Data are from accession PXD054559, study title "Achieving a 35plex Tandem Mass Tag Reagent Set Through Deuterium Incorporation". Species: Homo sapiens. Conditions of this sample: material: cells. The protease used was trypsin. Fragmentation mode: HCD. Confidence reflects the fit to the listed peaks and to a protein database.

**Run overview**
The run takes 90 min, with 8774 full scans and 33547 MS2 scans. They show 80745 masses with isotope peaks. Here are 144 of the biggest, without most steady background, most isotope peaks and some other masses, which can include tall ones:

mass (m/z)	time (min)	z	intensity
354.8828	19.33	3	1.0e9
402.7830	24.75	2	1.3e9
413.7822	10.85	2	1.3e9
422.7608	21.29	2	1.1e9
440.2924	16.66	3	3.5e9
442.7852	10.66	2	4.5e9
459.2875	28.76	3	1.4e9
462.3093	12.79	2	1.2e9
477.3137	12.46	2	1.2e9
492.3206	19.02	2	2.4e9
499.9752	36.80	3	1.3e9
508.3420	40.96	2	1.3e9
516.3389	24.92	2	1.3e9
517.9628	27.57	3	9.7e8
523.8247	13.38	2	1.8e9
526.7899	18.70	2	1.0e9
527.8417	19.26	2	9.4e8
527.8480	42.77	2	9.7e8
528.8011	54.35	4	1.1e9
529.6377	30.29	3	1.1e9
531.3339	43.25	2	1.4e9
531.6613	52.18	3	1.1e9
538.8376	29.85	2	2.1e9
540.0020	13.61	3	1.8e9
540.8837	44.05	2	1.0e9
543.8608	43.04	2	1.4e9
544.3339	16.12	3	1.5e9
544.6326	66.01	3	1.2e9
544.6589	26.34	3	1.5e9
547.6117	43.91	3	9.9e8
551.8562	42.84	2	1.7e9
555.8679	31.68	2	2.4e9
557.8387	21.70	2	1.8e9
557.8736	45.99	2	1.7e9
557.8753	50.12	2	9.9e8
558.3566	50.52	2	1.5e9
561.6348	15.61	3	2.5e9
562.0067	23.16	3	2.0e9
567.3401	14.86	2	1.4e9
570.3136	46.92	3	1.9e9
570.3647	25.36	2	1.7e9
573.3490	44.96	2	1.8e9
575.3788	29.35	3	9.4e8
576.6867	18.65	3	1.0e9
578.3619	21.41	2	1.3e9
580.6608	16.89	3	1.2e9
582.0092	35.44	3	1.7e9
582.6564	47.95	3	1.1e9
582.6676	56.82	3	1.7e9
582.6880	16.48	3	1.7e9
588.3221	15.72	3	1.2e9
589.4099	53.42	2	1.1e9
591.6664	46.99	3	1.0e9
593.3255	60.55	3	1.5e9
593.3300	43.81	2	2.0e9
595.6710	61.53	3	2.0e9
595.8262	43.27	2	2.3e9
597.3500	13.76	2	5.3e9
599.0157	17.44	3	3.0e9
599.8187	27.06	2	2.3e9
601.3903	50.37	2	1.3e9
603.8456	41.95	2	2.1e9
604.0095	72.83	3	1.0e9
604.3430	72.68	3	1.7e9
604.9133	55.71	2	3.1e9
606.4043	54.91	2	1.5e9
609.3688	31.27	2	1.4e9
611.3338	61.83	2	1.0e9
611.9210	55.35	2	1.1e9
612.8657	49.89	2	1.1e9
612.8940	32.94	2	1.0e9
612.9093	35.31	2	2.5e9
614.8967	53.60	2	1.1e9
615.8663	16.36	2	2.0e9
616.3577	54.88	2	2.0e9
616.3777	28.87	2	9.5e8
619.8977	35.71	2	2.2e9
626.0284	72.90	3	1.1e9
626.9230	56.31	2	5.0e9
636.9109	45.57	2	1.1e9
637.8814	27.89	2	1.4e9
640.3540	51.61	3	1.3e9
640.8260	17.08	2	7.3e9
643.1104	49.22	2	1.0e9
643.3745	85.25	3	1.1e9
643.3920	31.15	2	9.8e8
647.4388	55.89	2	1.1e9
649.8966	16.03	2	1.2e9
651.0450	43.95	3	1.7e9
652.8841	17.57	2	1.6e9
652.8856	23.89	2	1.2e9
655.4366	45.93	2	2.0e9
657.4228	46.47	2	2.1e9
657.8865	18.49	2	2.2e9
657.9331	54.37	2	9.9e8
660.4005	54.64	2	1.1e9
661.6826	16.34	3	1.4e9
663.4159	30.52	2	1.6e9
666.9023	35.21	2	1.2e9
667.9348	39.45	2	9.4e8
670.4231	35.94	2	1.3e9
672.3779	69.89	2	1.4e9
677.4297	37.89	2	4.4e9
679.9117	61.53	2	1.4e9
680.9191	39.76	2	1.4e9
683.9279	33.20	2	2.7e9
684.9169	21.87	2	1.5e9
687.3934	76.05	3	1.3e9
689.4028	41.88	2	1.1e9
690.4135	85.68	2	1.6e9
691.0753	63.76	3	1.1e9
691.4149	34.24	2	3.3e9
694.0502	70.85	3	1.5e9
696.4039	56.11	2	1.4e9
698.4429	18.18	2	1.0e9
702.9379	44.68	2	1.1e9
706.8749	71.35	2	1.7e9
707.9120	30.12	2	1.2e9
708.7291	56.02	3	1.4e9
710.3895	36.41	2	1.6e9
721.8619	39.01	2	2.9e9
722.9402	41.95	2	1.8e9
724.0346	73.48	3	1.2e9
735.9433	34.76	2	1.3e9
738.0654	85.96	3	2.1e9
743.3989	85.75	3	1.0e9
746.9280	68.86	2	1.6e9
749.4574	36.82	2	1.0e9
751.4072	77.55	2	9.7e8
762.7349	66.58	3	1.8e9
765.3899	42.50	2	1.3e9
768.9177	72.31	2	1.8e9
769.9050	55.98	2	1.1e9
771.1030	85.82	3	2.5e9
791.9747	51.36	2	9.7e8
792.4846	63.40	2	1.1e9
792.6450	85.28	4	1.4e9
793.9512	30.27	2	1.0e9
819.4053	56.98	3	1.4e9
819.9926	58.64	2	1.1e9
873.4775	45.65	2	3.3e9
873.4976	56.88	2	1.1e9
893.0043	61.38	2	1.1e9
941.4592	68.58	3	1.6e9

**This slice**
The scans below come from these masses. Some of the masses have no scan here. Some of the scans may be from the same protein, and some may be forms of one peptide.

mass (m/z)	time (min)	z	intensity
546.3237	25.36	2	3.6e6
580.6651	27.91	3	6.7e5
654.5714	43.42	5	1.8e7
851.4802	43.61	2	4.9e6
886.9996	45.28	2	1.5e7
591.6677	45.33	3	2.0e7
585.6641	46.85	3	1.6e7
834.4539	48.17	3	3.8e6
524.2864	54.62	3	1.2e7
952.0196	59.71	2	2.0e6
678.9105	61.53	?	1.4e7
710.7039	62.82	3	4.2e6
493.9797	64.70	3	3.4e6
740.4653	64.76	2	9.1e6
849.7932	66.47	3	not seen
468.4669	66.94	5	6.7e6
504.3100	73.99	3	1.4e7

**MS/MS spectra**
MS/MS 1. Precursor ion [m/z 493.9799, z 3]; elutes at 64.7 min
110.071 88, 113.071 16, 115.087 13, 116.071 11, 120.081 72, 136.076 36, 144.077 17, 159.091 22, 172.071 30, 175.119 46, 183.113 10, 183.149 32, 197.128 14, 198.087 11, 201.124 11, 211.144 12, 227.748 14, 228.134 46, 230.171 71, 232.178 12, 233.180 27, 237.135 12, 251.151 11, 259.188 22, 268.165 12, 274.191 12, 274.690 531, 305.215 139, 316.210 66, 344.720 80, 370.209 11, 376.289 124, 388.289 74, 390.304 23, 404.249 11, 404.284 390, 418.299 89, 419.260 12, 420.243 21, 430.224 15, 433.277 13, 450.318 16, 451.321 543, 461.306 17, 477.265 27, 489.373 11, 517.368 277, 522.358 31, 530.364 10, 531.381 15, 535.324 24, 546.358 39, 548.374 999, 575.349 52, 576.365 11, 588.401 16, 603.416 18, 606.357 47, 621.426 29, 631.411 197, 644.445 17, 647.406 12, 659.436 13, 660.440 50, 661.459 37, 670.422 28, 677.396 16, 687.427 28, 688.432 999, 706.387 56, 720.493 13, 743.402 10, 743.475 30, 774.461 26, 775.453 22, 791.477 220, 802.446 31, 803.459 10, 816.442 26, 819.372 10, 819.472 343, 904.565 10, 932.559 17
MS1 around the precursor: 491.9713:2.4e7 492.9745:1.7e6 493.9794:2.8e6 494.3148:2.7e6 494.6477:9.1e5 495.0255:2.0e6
Candidate peptides:
* [TMTpro]-VLNGMLPK[TMTpro]	99%
From: Cytochrome b5 reductase 4 (CYB5R4, Q7L1T6)
Interpreted peaks: 144.08: internal NG-CO | 172.07: internal NG | 183.15: internal LP-CO | 211.14: internal LP | 228.13: internal LN | 274.69: y2++ | 305.22: cleaved tag | 376.29: a1 | 404.28: b1 | 451.32: y1 | 489.37: a2 | 517.37: b2 | 530.36: y2-H2O | 548.37: y2 | 603.42: a3 | 631.41: b3 | 660.44: a4 | 661.46: y3 | 670.42: b4-H2O | 688.43: b4 | 791.48: a5 | 802.45: b5-NH3 | 819.47: b5 | 904.57: a6 | 932.56: b6

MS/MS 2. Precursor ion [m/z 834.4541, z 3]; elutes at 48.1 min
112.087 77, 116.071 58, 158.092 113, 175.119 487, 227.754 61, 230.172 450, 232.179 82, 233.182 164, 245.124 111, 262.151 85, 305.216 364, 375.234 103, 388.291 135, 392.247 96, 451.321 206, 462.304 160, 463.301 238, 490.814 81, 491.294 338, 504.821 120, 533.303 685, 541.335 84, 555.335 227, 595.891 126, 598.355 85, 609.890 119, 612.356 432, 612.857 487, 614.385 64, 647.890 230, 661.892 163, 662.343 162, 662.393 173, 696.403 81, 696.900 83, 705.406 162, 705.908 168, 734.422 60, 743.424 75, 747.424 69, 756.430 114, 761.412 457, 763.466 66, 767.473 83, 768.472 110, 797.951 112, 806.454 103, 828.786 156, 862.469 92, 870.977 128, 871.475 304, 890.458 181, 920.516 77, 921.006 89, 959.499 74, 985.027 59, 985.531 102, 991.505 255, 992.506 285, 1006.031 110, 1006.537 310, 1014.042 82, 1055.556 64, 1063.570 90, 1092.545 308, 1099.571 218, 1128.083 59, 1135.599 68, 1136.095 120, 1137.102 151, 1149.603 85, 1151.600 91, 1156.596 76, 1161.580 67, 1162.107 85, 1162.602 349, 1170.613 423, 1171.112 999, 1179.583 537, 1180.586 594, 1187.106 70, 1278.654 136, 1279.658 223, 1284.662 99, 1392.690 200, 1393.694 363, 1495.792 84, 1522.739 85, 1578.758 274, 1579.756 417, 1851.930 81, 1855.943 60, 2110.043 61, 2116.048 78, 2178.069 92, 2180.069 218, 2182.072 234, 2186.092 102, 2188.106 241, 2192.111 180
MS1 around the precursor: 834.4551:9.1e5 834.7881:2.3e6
Candidate peptides:
* [TMTpro]-WK[TMTpro]GENVSTTEVEGTLSR	99%
From: Long-chain fatty acid transport protein 4 (SLC27A4, Q6P1M0)
Interpreted peaks: 112.09: immonium R-NH3 | 158.09: y1-NH3 | 175.12: y1 | 245.12: y2-NH3 | 262.15: y2 | 305.22: cleaved tag | 375.23: y3 | 462.30: b2++ | 463.30: a1 | 490.81: b3++ | 491.29: b1 | 533.30: y5 | 555.34: b4++ | 612.36: b5++ | 612.86: b5++ isotope | 661.89: b6++ | 662.34: y6 | 662.39: b6++ isotope | 696.40: b7-H2O++ | 696.90: b7-NH3++ | 705.41: b7++ | 705.91: b7++ isotope | 747.42: b8-NH3++ | 761.41: y7 | 797.95: b9-NH3++ | 806.45: b9++ | 828.79: precursor-NH3+++ | 862.47: b10-NH3++ | 870.98: b10++ | 890.46: y8 | 920.52: b11++ | 985.03: b12++ | 985.53: b12++ isotope | 991.51: y9 | 992.51: y9 isotope | 1006.03: y16++ | 1055.56: b14-NH3++ | 1092.55: y10 | 1161.58: y11-H2O | 1179.58: y11 | 1180.59: y11 isotope | 1278.65: y12 | 1392.69: y13 | 1578.76: y15 | 1579.76: y15 isotope

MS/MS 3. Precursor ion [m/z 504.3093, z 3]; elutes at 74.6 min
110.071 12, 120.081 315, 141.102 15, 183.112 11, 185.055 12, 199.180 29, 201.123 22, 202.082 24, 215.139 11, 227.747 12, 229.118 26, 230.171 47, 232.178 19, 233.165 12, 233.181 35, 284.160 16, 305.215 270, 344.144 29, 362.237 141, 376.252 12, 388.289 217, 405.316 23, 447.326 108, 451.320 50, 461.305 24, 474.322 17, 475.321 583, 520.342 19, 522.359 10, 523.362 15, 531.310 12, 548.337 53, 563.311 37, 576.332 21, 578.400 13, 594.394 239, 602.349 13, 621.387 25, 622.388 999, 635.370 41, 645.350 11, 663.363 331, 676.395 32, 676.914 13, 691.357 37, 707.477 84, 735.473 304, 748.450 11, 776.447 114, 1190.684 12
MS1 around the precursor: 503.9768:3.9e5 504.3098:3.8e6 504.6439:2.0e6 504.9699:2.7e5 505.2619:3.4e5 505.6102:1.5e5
Candidate peptides:
* [TMTpro]-GLFIIDD[Dehydrated]K[TMTpro]	90%
From: Peroxiredoxin-1 (PRDX1, Q06830) (or a close relative)
Interpreted peaks: 120.08: immonium F | 201.12: internal ID-CO | 229.12: internal ID | 305.22: cleaved tag | 362.24: b1 | 447.33: a2 | 451.32: y1 | 475.32: b2 | 531.31: y2-NH3 | 548.34: y2 | 594.39: a3 | 622.39: b3 | 645.35: y3-H2O | 663.36: y3 | 707.48: a4 | 735.47: b4 | 776.45: y4

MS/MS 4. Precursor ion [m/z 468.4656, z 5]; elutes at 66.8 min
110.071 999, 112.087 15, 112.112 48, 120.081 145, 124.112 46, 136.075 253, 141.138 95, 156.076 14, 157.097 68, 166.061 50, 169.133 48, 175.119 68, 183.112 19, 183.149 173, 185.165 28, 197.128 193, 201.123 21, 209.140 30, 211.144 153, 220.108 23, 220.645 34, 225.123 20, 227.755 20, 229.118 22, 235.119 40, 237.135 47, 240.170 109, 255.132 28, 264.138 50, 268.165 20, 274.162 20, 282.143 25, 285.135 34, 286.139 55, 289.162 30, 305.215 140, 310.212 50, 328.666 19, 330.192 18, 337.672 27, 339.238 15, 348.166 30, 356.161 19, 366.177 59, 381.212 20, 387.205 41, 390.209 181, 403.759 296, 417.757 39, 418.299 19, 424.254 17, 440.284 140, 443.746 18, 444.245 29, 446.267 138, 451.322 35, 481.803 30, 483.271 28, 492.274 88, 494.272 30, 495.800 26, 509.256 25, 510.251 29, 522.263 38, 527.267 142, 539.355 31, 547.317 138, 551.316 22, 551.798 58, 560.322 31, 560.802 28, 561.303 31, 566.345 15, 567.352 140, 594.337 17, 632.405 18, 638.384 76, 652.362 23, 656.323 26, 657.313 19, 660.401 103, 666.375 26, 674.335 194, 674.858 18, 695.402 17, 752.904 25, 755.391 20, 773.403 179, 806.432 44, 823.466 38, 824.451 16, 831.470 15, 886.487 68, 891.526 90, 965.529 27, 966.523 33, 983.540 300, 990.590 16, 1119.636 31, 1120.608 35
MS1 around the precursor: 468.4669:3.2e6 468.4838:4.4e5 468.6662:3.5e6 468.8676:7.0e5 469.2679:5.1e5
Candidate peptides:
* [TMTpro]-YVAT[Dehydrated]LGVEVHPLVFHTNR	90%
From: GTP-binding nuclear protein Ran (RAN, P62826)
Interpreted peaks: 110.07: immonium H | 112.09: immonium R-NH3 | 120.08: immonium F | 136.08: immonium Y | 157.10: internal GV | 169.13: internal T[Dehydrated]L-CO | 175.12: y1 | 183.15: internal PL-CO | 197.13: internal T[Dehydrated]L | 201.12: internal VE-CO | 209.14: internal VH-CO | 211.14: internal PL | 229.12: internal VE | 235.12: internal HP | 237.14: internal VH | 255.13: y4-H2O++ | 264.14: y4++ | 268.17: internal AT[Dehydrated]L | 285.14: internal FH | 286.14: internal GVE | 289.16: y2 | 305.22: cleaved tag | 310.21: internal PLV | 328.67: y5-H2O++ | 337.67: y5++ | 348.17: internal EVH-H2O | 366.18: internal EVH | 387.21: y6++ | 390.21: y3 | 440.28: a1 | 443.75: y7++ | 492.27: y8++ | 509.26: y4-H2O | 527.27: y4 | 539.36: a2 | 551.80: y9-H2O++ | 560.80: y9++ | 561.30: y9++ isotope | 594.34: internal PLVFH | 638.38: b3 | 656.32: y5-H2O | 657.31: y5-NH3 | 674.34: y5 | 674.86: y11++ | 752.90: y13++ | 755.39: y6-H2O | 773.40: y6 | 886.49: y7 | 891.53: b6 | 965.53: y8-H2O | 966.52: y8-NH3 | 983.54: y8 | 990.59: b7 | 1119.64: b8 | 1120.61: y9

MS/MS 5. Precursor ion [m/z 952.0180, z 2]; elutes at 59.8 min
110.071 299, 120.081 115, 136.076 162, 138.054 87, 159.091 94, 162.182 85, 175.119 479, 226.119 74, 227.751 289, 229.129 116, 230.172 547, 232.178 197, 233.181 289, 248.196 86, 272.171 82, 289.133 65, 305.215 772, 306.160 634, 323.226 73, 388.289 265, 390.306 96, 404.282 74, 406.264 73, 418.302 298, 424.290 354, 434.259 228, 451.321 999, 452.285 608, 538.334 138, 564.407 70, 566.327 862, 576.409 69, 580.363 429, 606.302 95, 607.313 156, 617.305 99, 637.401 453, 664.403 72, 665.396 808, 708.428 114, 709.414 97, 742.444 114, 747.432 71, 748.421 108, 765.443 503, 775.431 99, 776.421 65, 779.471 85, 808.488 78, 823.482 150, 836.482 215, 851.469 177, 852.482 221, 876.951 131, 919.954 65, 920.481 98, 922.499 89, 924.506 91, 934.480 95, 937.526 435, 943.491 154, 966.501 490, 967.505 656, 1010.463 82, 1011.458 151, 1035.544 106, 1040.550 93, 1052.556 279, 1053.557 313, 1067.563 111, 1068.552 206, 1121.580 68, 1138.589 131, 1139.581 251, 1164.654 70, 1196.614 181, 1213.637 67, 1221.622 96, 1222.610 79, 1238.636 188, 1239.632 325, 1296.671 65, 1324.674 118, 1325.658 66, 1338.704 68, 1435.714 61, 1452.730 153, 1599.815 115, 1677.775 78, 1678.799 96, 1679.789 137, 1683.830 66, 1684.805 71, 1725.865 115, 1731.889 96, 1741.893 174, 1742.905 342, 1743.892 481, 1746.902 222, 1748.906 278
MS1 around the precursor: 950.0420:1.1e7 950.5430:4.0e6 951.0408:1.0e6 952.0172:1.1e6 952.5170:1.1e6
Candidate peptides:
* [TMTpro]-FNVWDTAGQEK[TMTpro]	99%
From: GTP-binding nuclear protein Ran (RAN, P62826)
Interpreted peaks: 120.08: immonium F | 159.09: immonium W | 305.22: cleaved tag | 424.29: a1 | 451.32: y1 | 452.29: b1 | 538.33: a2 | 566.33: b2 | 580.36: y2 | 637.40: a3 | 665.40: b3 | 708.43: y3 | 747.43: y4-H2O | 748.42: y4-NH3 | 765.44: y4 | 823.48: a4 | 836.48: y5 | 851.47: b4 | 937.53: y6 | 966.50: b5 | 1052.56: y7 | 1053.56: y7 isotope | 1138.59: b7 | 1221.62: y8-NH3 | 1238.64: y8

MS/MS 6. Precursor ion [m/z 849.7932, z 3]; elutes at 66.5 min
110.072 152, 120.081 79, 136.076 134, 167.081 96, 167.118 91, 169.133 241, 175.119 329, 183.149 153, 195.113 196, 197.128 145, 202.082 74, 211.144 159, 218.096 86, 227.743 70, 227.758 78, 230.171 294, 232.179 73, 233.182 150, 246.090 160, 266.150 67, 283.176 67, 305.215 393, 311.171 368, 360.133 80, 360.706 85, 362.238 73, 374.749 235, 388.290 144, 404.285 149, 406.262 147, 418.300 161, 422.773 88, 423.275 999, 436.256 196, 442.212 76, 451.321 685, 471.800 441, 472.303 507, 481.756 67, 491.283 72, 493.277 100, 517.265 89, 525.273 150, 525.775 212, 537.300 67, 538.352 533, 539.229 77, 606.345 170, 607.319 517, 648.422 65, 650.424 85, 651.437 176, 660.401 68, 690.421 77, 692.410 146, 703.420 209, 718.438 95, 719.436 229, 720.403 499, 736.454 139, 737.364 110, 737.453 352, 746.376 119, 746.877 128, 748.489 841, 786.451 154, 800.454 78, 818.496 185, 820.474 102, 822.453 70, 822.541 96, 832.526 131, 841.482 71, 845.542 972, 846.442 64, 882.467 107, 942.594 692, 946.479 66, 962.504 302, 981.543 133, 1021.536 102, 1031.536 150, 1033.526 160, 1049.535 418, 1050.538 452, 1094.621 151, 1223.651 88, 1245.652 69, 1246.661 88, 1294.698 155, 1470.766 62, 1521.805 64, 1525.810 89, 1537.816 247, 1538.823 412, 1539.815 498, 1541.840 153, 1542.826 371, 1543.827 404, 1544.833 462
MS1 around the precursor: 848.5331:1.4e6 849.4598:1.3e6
Candidate peptides:
* [TMTpro]-MGNLQNSPVNMN[Deamidated]PPPLSK[TMTpro]	35%
* [TMTpro]-MGNLQNSPVN[Deamidated]MNPPPLSK[TMTpro]	30%
* [TMTpro]-MGNLQNSPVNMNPPPLSK[TMTpro] as its M+1 isotope	25%
From: Nuclear receptor coactivator 2 (NCOA2, Q15596)
Interpreted peaks under the best match: 305.22: cleaved tag | 311.17: internal PVN | 374.75: y4++ | 423.28: y5++ | 436.26: b1 | 442.21: internal PVNM | 451.32: y1 | 471.80: y6++ | 472.30: y6++ isotope | 493.28: b2 | 538.35: y2 | 607.32: b3 | 651.44: y3 | 692.41: a4 | 720.40: b4 | 748.49: y4 | 845.54: y5 | 942.59: y6 | 962.50: b6 | 1021.54: a7 | 1031.54: b7-H2O | 1049.54: b7 | 1050.54: b7 isotope | 1245.65: b9 | 1246.66: b9 isotope

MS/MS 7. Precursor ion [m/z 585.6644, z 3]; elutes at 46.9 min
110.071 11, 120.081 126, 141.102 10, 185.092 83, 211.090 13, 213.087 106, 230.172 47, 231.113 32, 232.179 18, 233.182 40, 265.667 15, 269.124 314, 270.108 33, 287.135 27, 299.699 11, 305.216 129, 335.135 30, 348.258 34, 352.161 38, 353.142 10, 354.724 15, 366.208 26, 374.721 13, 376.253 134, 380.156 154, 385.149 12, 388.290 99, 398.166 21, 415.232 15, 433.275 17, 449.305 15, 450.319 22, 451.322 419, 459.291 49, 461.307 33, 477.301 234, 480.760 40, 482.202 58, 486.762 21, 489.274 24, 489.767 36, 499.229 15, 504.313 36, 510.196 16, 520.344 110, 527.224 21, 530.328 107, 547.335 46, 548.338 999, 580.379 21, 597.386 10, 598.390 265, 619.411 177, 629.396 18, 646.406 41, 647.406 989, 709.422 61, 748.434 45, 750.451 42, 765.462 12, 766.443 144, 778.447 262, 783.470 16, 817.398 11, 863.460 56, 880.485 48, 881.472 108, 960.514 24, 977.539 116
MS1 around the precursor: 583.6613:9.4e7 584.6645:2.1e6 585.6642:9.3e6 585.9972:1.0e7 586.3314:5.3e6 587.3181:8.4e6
Candidate peptides:
* [TMTpro]-ATAVMPD[Dehydrated]GQFK[TMTpro]	90%
From: Peroxiredoxin-1 (PRDX1, Q06830)
Interpreted peaks: 120.08: immonium F | 299.70: y2++ | 305.22: cleaved tag | 348.26: a1 | 376.25: b1 | 380.16: internal PD[Dehydrated]GQ | 449.31: a2 | 451.32: y1 | 459.29: b2-H2O | 477.30: b2 | 480.76: y6-NH3++ | 489.27: y6++ | 520.34: a3 | 527.22: internal PD[Dehydrated]GQF | 530.33: b3-H2O | 548.34: b3 | 580.38: y2-H2O | 598.39: y2 | 619.41: a4 | 629.40: b4-H2O | 647.41: b4 | 709.42: y3-NH3 | 750.45: a5 | 765.46: y4-H2O | 766.44: y4-NH3 | 778.45: b5 | 783.47: y4 | 863.46: y5-NH3 | 880.49: y5 | 960.51: y6-NH3 | 977.54: y6

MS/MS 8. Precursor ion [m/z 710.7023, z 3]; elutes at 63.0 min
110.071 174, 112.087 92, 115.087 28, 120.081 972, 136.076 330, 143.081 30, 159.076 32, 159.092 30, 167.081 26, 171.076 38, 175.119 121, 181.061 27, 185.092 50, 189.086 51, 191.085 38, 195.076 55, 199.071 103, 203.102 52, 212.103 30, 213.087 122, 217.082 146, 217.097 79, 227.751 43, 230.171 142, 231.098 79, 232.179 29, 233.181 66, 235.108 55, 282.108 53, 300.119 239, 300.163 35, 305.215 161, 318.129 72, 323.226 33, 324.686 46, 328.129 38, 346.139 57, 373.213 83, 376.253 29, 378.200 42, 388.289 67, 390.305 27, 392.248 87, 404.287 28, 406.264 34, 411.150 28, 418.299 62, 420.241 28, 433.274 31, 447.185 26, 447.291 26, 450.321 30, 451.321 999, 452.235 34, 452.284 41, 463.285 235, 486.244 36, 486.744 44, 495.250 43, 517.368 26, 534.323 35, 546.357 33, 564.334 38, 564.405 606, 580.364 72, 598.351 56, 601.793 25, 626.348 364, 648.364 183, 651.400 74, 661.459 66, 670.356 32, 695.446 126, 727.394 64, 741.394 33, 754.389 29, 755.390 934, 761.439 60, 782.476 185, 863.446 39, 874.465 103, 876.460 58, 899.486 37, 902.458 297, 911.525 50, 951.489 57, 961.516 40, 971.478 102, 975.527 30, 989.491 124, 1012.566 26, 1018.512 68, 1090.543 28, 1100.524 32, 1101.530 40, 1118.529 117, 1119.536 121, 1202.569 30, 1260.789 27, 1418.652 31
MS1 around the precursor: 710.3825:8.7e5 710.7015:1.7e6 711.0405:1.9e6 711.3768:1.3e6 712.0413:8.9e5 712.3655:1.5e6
Candidate peptides:
* [TMTpro]-SAYEFSETESMLK[TMTpro]	99%
From: Leukotriene A-4 hydrolase (LTA4H, P09960)
Interpreted peaks: 120.08: immonium F | 136.08: immonium Y | 189.09: internal SE-CO | 199.07: internal SE-H2O | 203.10: internal ET-CO | 213.09: internal ET-H2O | 217.08: internal SE | 231.10: internal ET | 235.11: internal AY | 300.12: internal SET-H2O | 305.22: cleaved tag | 318.13: internal SET | 392.25: b1 | 451.32: y1 | 463.29: b2 | 564.41: y2 | 598.35: a3 | 626.35: b3 | 695.45: y3 | 727.39: a4 | 755.39: b4 | 782.48: y4 | 874.47: a5 | 902.46: b5 | 911.53: y5 | 971.48: b6-H2O | 989.49: b6 | 1012.57: y6 | 1090.54: a7 | 1100.52: b7-H2O | 1101.53: b7-H2O isotope | 1118.53: b7 | 1119.54: b7 isotope

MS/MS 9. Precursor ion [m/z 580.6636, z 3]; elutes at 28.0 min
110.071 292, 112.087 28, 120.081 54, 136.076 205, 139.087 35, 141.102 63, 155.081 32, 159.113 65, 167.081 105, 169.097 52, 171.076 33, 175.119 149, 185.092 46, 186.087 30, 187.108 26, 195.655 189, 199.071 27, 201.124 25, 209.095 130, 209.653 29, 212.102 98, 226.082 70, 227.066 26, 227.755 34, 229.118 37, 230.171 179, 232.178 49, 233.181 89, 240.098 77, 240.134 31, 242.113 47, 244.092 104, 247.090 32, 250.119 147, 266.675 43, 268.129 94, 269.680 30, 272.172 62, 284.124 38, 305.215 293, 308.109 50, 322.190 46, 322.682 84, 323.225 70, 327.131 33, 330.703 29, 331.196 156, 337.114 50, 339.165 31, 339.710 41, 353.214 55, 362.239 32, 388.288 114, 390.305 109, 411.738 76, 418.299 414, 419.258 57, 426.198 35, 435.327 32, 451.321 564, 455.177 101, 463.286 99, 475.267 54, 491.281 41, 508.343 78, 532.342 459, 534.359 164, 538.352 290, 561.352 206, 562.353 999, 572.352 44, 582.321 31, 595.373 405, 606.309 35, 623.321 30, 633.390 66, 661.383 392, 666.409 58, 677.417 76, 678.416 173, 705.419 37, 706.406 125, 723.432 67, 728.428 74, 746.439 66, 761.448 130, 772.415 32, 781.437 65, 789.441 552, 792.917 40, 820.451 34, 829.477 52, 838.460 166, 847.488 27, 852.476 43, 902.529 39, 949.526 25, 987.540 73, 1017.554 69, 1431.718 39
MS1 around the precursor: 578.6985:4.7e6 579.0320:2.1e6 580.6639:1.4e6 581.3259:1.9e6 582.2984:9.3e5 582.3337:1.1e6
Candidate peptides:
* [TMTpro]-INEQIDQGSK[TMTpro]	99%
From: Microtubule-actin cross-linking factor 1, isoforms 6/7 (MACF1, O94854)
Interpreted peaks: 269.68: y2++ | 305.22: cleaved tag | 353.21: y4-H2O++ | 390.31: a1 | 418.30: b1 | 451.32: y1 | 532.34: b2 | 538.35: y2 | 595.37: y3 | 633.39: a3 | 661.38: b3 | 705.42: y4-H2O | 706.41: y4-NH3 | 723.43: y4 | 761.45: a4 | 772.42: b4-NH3 | 789.44: b4 | 820.45: y5-H2O | 838.46: y5 | 902.53: b5 | 1017.55: b6

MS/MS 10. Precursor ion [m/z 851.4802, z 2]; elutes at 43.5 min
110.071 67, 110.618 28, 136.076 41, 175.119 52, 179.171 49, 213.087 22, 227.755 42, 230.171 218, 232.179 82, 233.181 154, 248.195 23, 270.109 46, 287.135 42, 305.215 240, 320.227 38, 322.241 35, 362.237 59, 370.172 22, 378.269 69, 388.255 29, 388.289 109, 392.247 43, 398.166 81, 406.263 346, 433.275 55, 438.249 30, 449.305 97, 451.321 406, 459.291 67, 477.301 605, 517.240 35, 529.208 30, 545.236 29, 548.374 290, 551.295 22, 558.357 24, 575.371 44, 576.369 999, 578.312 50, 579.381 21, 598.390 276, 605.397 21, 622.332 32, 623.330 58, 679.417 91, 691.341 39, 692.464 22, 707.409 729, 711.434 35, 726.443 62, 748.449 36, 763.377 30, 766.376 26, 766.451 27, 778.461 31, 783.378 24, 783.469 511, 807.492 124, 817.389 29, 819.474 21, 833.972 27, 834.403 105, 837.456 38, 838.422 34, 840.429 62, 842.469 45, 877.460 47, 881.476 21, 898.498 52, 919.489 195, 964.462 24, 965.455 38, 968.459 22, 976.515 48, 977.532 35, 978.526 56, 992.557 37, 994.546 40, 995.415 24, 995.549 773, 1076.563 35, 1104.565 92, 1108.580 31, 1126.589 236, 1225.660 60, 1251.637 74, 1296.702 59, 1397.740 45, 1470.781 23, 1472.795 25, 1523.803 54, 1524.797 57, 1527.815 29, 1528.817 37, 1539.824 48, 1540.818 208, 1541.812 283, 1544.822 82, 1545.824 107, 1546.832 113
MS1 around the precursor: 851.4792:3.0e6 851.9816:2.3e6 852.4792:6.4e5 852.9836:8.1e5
Against scan 7, this peptide measures about 53.03 Da lighter. Shared peaks include that scan's y1, y2 and y4.
Candidate peptides:
* [TMTpro]-TAVMPDGQFK[TMTpro]	99%
From: Peroxiredoxin-1 (PRDX1, Q06830)
Interpreted peaks: 213.09: internal PD | 270.11: internal PDG | 305.22: cleaved tag | 378.27: a1 | 398.17: internal PDGQ | 406.26: b1 | 449.31: a2 | 451.32: y1 | 459.29: b2-H2O | 477.30: b2 | 545.24: internal PDGQF | 548.37: a3 | 558.36: b3-H2O | 576.37: b3 | 598.39: y2 | 679.42: a4 | 707.41: b4 | 726.44: y3 | 766.45: y4-NH3 | 783.47: y4 | 842.47: precursor-H2O++ | 881.48: y5-NH3 | 898.50: y5 | 919.49: b6 | 976.52: b7 | 977.53: y6-H2O | 978.53: y6-NH3 | 995.55: y6 | 1104.57: b8 | 1108.58: y7-H2O | 1126.59: y7 | 1225.66: y8 | 1251.64: b9 | 1296.70: y9

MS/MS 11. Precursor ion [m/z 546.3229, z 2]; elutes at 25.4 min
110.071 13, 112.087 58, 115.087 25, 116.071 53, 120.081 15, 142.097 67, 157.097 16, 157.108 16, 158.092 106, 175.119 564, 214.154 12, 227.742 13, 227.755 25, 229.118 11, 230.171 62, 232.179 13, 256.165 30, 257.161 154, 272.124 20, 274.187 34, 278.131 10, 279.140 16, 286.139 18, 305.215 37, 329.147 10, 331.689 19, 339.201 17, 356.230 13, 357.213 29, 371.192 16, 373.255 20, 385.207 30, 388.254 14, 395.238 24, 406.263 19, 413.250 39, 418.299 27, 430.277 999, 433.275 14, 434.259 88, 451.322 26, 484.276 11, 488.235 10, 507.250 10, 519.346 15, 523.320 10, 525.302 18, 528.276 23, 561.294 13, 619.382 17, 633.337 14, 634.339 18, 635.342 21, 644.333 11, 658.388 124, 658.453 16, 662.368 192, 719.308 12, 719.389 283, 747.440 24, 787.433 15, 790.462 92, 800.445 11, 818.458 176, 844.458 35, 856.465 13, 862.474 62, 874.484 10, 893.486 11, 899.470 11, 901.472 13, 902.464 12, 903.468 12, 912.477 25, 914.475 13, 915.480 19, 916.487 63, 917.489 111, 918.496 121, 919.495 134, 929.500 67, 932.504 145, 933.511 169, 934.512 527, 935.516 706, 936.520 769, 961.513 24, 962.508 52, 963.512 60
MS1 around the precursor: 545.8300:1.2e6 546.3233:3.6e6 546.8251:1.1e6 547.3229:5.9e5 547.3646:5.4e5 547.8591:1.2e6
Candidate peptides:
* [TMTpro]-ELDGVVR	95%
From: Zinc finger MYM-type protein 2 (ZMYM2, Q9UBW7)
Interpreted peaks: 112.09: immonium R-NH3 | 157.10: internal GV | 157.11: y1-H2O | 158.09: y1-NH3 | 175.12: y1 | 229.12: internal LD | 256.17: internal GVV | 257.16: y2-NH3 | 272.12: internal DGV | 274.19: y2 | 286.14: internal LDG | 305.22: cleaved tag | 356.23: y3-NH3 | 371.19: internal DGVV | 373.26: y3 | 385.21: internal LDGV | 406.26: a1 | 413.25: y4-NH3 | 430.28: y4 | 434.26: b1 | 519.35: a2 | 528.28: y5-NH3 | 658.39: y6 | 662.37: b3 | 719.39: b4 | 790.46: a5 | 800.45: b5-H2O | 818.46: b5

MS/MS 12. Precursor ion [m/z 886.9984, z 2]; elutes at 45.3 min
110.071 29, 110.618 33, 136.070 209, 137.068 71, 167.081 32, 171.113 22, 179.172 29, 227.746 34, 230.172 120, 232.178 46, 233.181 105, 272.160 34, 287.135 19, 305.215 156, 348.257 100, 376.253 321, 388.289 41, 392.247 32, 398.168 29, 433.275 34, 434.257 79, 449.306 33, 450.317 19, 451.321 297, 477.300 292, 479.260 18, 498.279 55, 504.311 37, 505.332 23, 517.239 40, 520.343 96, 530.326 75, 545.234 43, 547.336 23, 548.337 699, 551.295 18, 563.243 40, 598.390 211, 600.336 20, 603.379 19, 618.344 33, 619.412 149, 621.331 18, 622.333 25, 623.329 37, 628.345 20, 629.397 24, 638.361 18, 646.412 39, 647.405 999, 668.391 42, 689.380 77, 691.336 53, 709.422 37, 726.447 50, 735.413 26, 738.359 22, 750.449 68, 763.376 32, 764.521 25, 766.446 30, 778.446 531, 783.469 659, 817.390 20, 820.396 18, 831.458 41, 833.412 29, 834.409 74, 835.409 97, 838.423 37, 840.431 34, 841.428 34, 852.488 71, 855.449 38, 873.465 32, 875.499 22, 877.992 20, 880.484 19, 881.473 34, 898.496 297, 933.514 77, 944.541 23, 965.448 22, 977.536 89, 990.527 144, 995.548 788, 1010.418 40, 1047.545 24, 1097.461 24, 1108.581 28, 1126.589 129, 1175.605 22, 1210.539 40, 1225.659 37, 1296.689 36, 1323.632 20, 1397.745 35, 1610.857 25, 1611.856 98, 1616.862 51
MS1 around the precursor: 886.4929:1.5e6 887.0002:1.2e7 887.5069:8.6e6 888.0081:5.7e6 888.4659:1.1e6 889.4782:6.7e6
Relative to scan 7, the neutral mass is about 18.01 Da heavier. Shared peaks include that scan's b1, b2, b3, b4, b5, y1, y2 and y4. Moved by the same mass, divided by the ion's charge: that scan's y5 to 898.50, y6 to 995.55, y6++ to 498.28.
Candidate peptides:
* [TMTpro]-ATAVMPDGQFK[TMTpro]	99%
From: Peroxiredoxin-1 (PRDX1, Q06830)
Interpreted peaks: 171.11: internal AV | 272.16: internal TAV | 305.22: cleaved tag | 348.26: a1 | 376.25: b1 | 398.17: internal PDGQ | 449.31: a2 | 451.32: y1 | 477.30: b2 | 498.28: y6++ | 520.34: a3 | 530.33: b3-H2O | 545.23: internal PDGQF | 548.34: b3 | 598.39: y2 | 619.41: a4 | 629.40: b4-H2O | 647.41: b4 | 709.42: y3-NH3 | 726.45: y3 | 750.45: a5 | 766.45: y4-NH3 | 778.45: b5 | 783.47: y4 | 875.50: b6 | 877.99: precursor-H2O++ | 880.48: y5-H2O | 881.47: y5-NH3 | 898.50: y5 | 977.54: y6-H2O | 990.53: b7 | 995.55: y6 | 1047.55: b8 | 1108.58: y7-H2O | 1126.59: y7 | 1175.61: b9 | 1225.66: y8 | 1296.69: y9 | 1397.75: y10

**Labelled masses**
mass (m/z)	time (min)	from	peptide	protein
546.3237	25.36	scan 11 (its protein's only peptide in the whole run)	[TMTpro]-ELDGVVR	ZMYM2 (rests on one peptide)
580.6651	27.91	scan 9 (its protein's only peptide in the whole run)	[TMTpro]-INEQIDQGSK[TMTpro]	MACF1 (rests on one peptide)
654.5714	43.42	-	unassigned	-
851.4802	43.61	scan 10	[TMTpro]-TAVMPDGQFK[TMTpro]	PRDX1
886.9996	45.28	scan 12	[TMTpro]-ATAVMPDGQFK[TMTpro]	PRDX1
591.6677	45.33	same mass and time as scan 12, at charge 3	[TMTpro]-ATAVMPDGQFK[TMTpro]	PRDX1
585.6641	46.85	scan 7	[TMTpro]-ATAVMPD[Dehydrated]GQFK[TMTpro]	PRDX1
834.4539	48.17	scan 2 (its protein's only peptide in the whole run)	[TMTpro]-WK[TMTpro]GENVSTTEVEGTLSR	SLC27A4 (rests on one peptide)
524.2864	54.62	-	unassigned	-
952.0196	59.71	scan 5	[TMTpro]-FNVWDTAGQEK[TMTpro]	RAN
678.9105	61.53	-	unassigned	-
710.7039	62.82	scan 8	[TMTpro]-SAYEFSETESMLK[TMTpro]	LTA4H
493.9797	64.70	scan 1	[TMTpro]-VLNGMLPK[TMTpro]	CYB5R4
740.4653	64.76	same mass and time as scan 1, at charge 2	[TMTpro]-VLNGMLPK[TMTpro]	CYB5R4
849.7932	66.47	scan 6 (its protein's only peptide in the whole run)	[TMTpro]-MGNLQNSPVNMN[Deamidated]PPPLSK[TMTpro] (uncertain)	NCOA2 (rests on one peptide)
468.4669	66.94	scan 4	[TMTpro]-YVAT[Dehydrated]LGVEVHPLVFHTNR	RAN
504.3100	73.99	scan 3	[TMTpro]-GLFIIDD[Dehydrated]K[TMTpro]	PRDX1 (or a close relative)

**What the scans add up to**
- Scans 3, 7, 10 and 12: 3 peptides of Peroxiredoxin-1 (PRDX1, Q06830). These scans cover residues 17-27 and 129-136 of its 199 residues. 1 of the peptides could also come from a close relative.
- Scans 4 and 5: 2 peptides of GTP-binding nuclear protein Ran (RAN, P62826). These scans cover residues 39-56 and 61-71 of its 216 residues.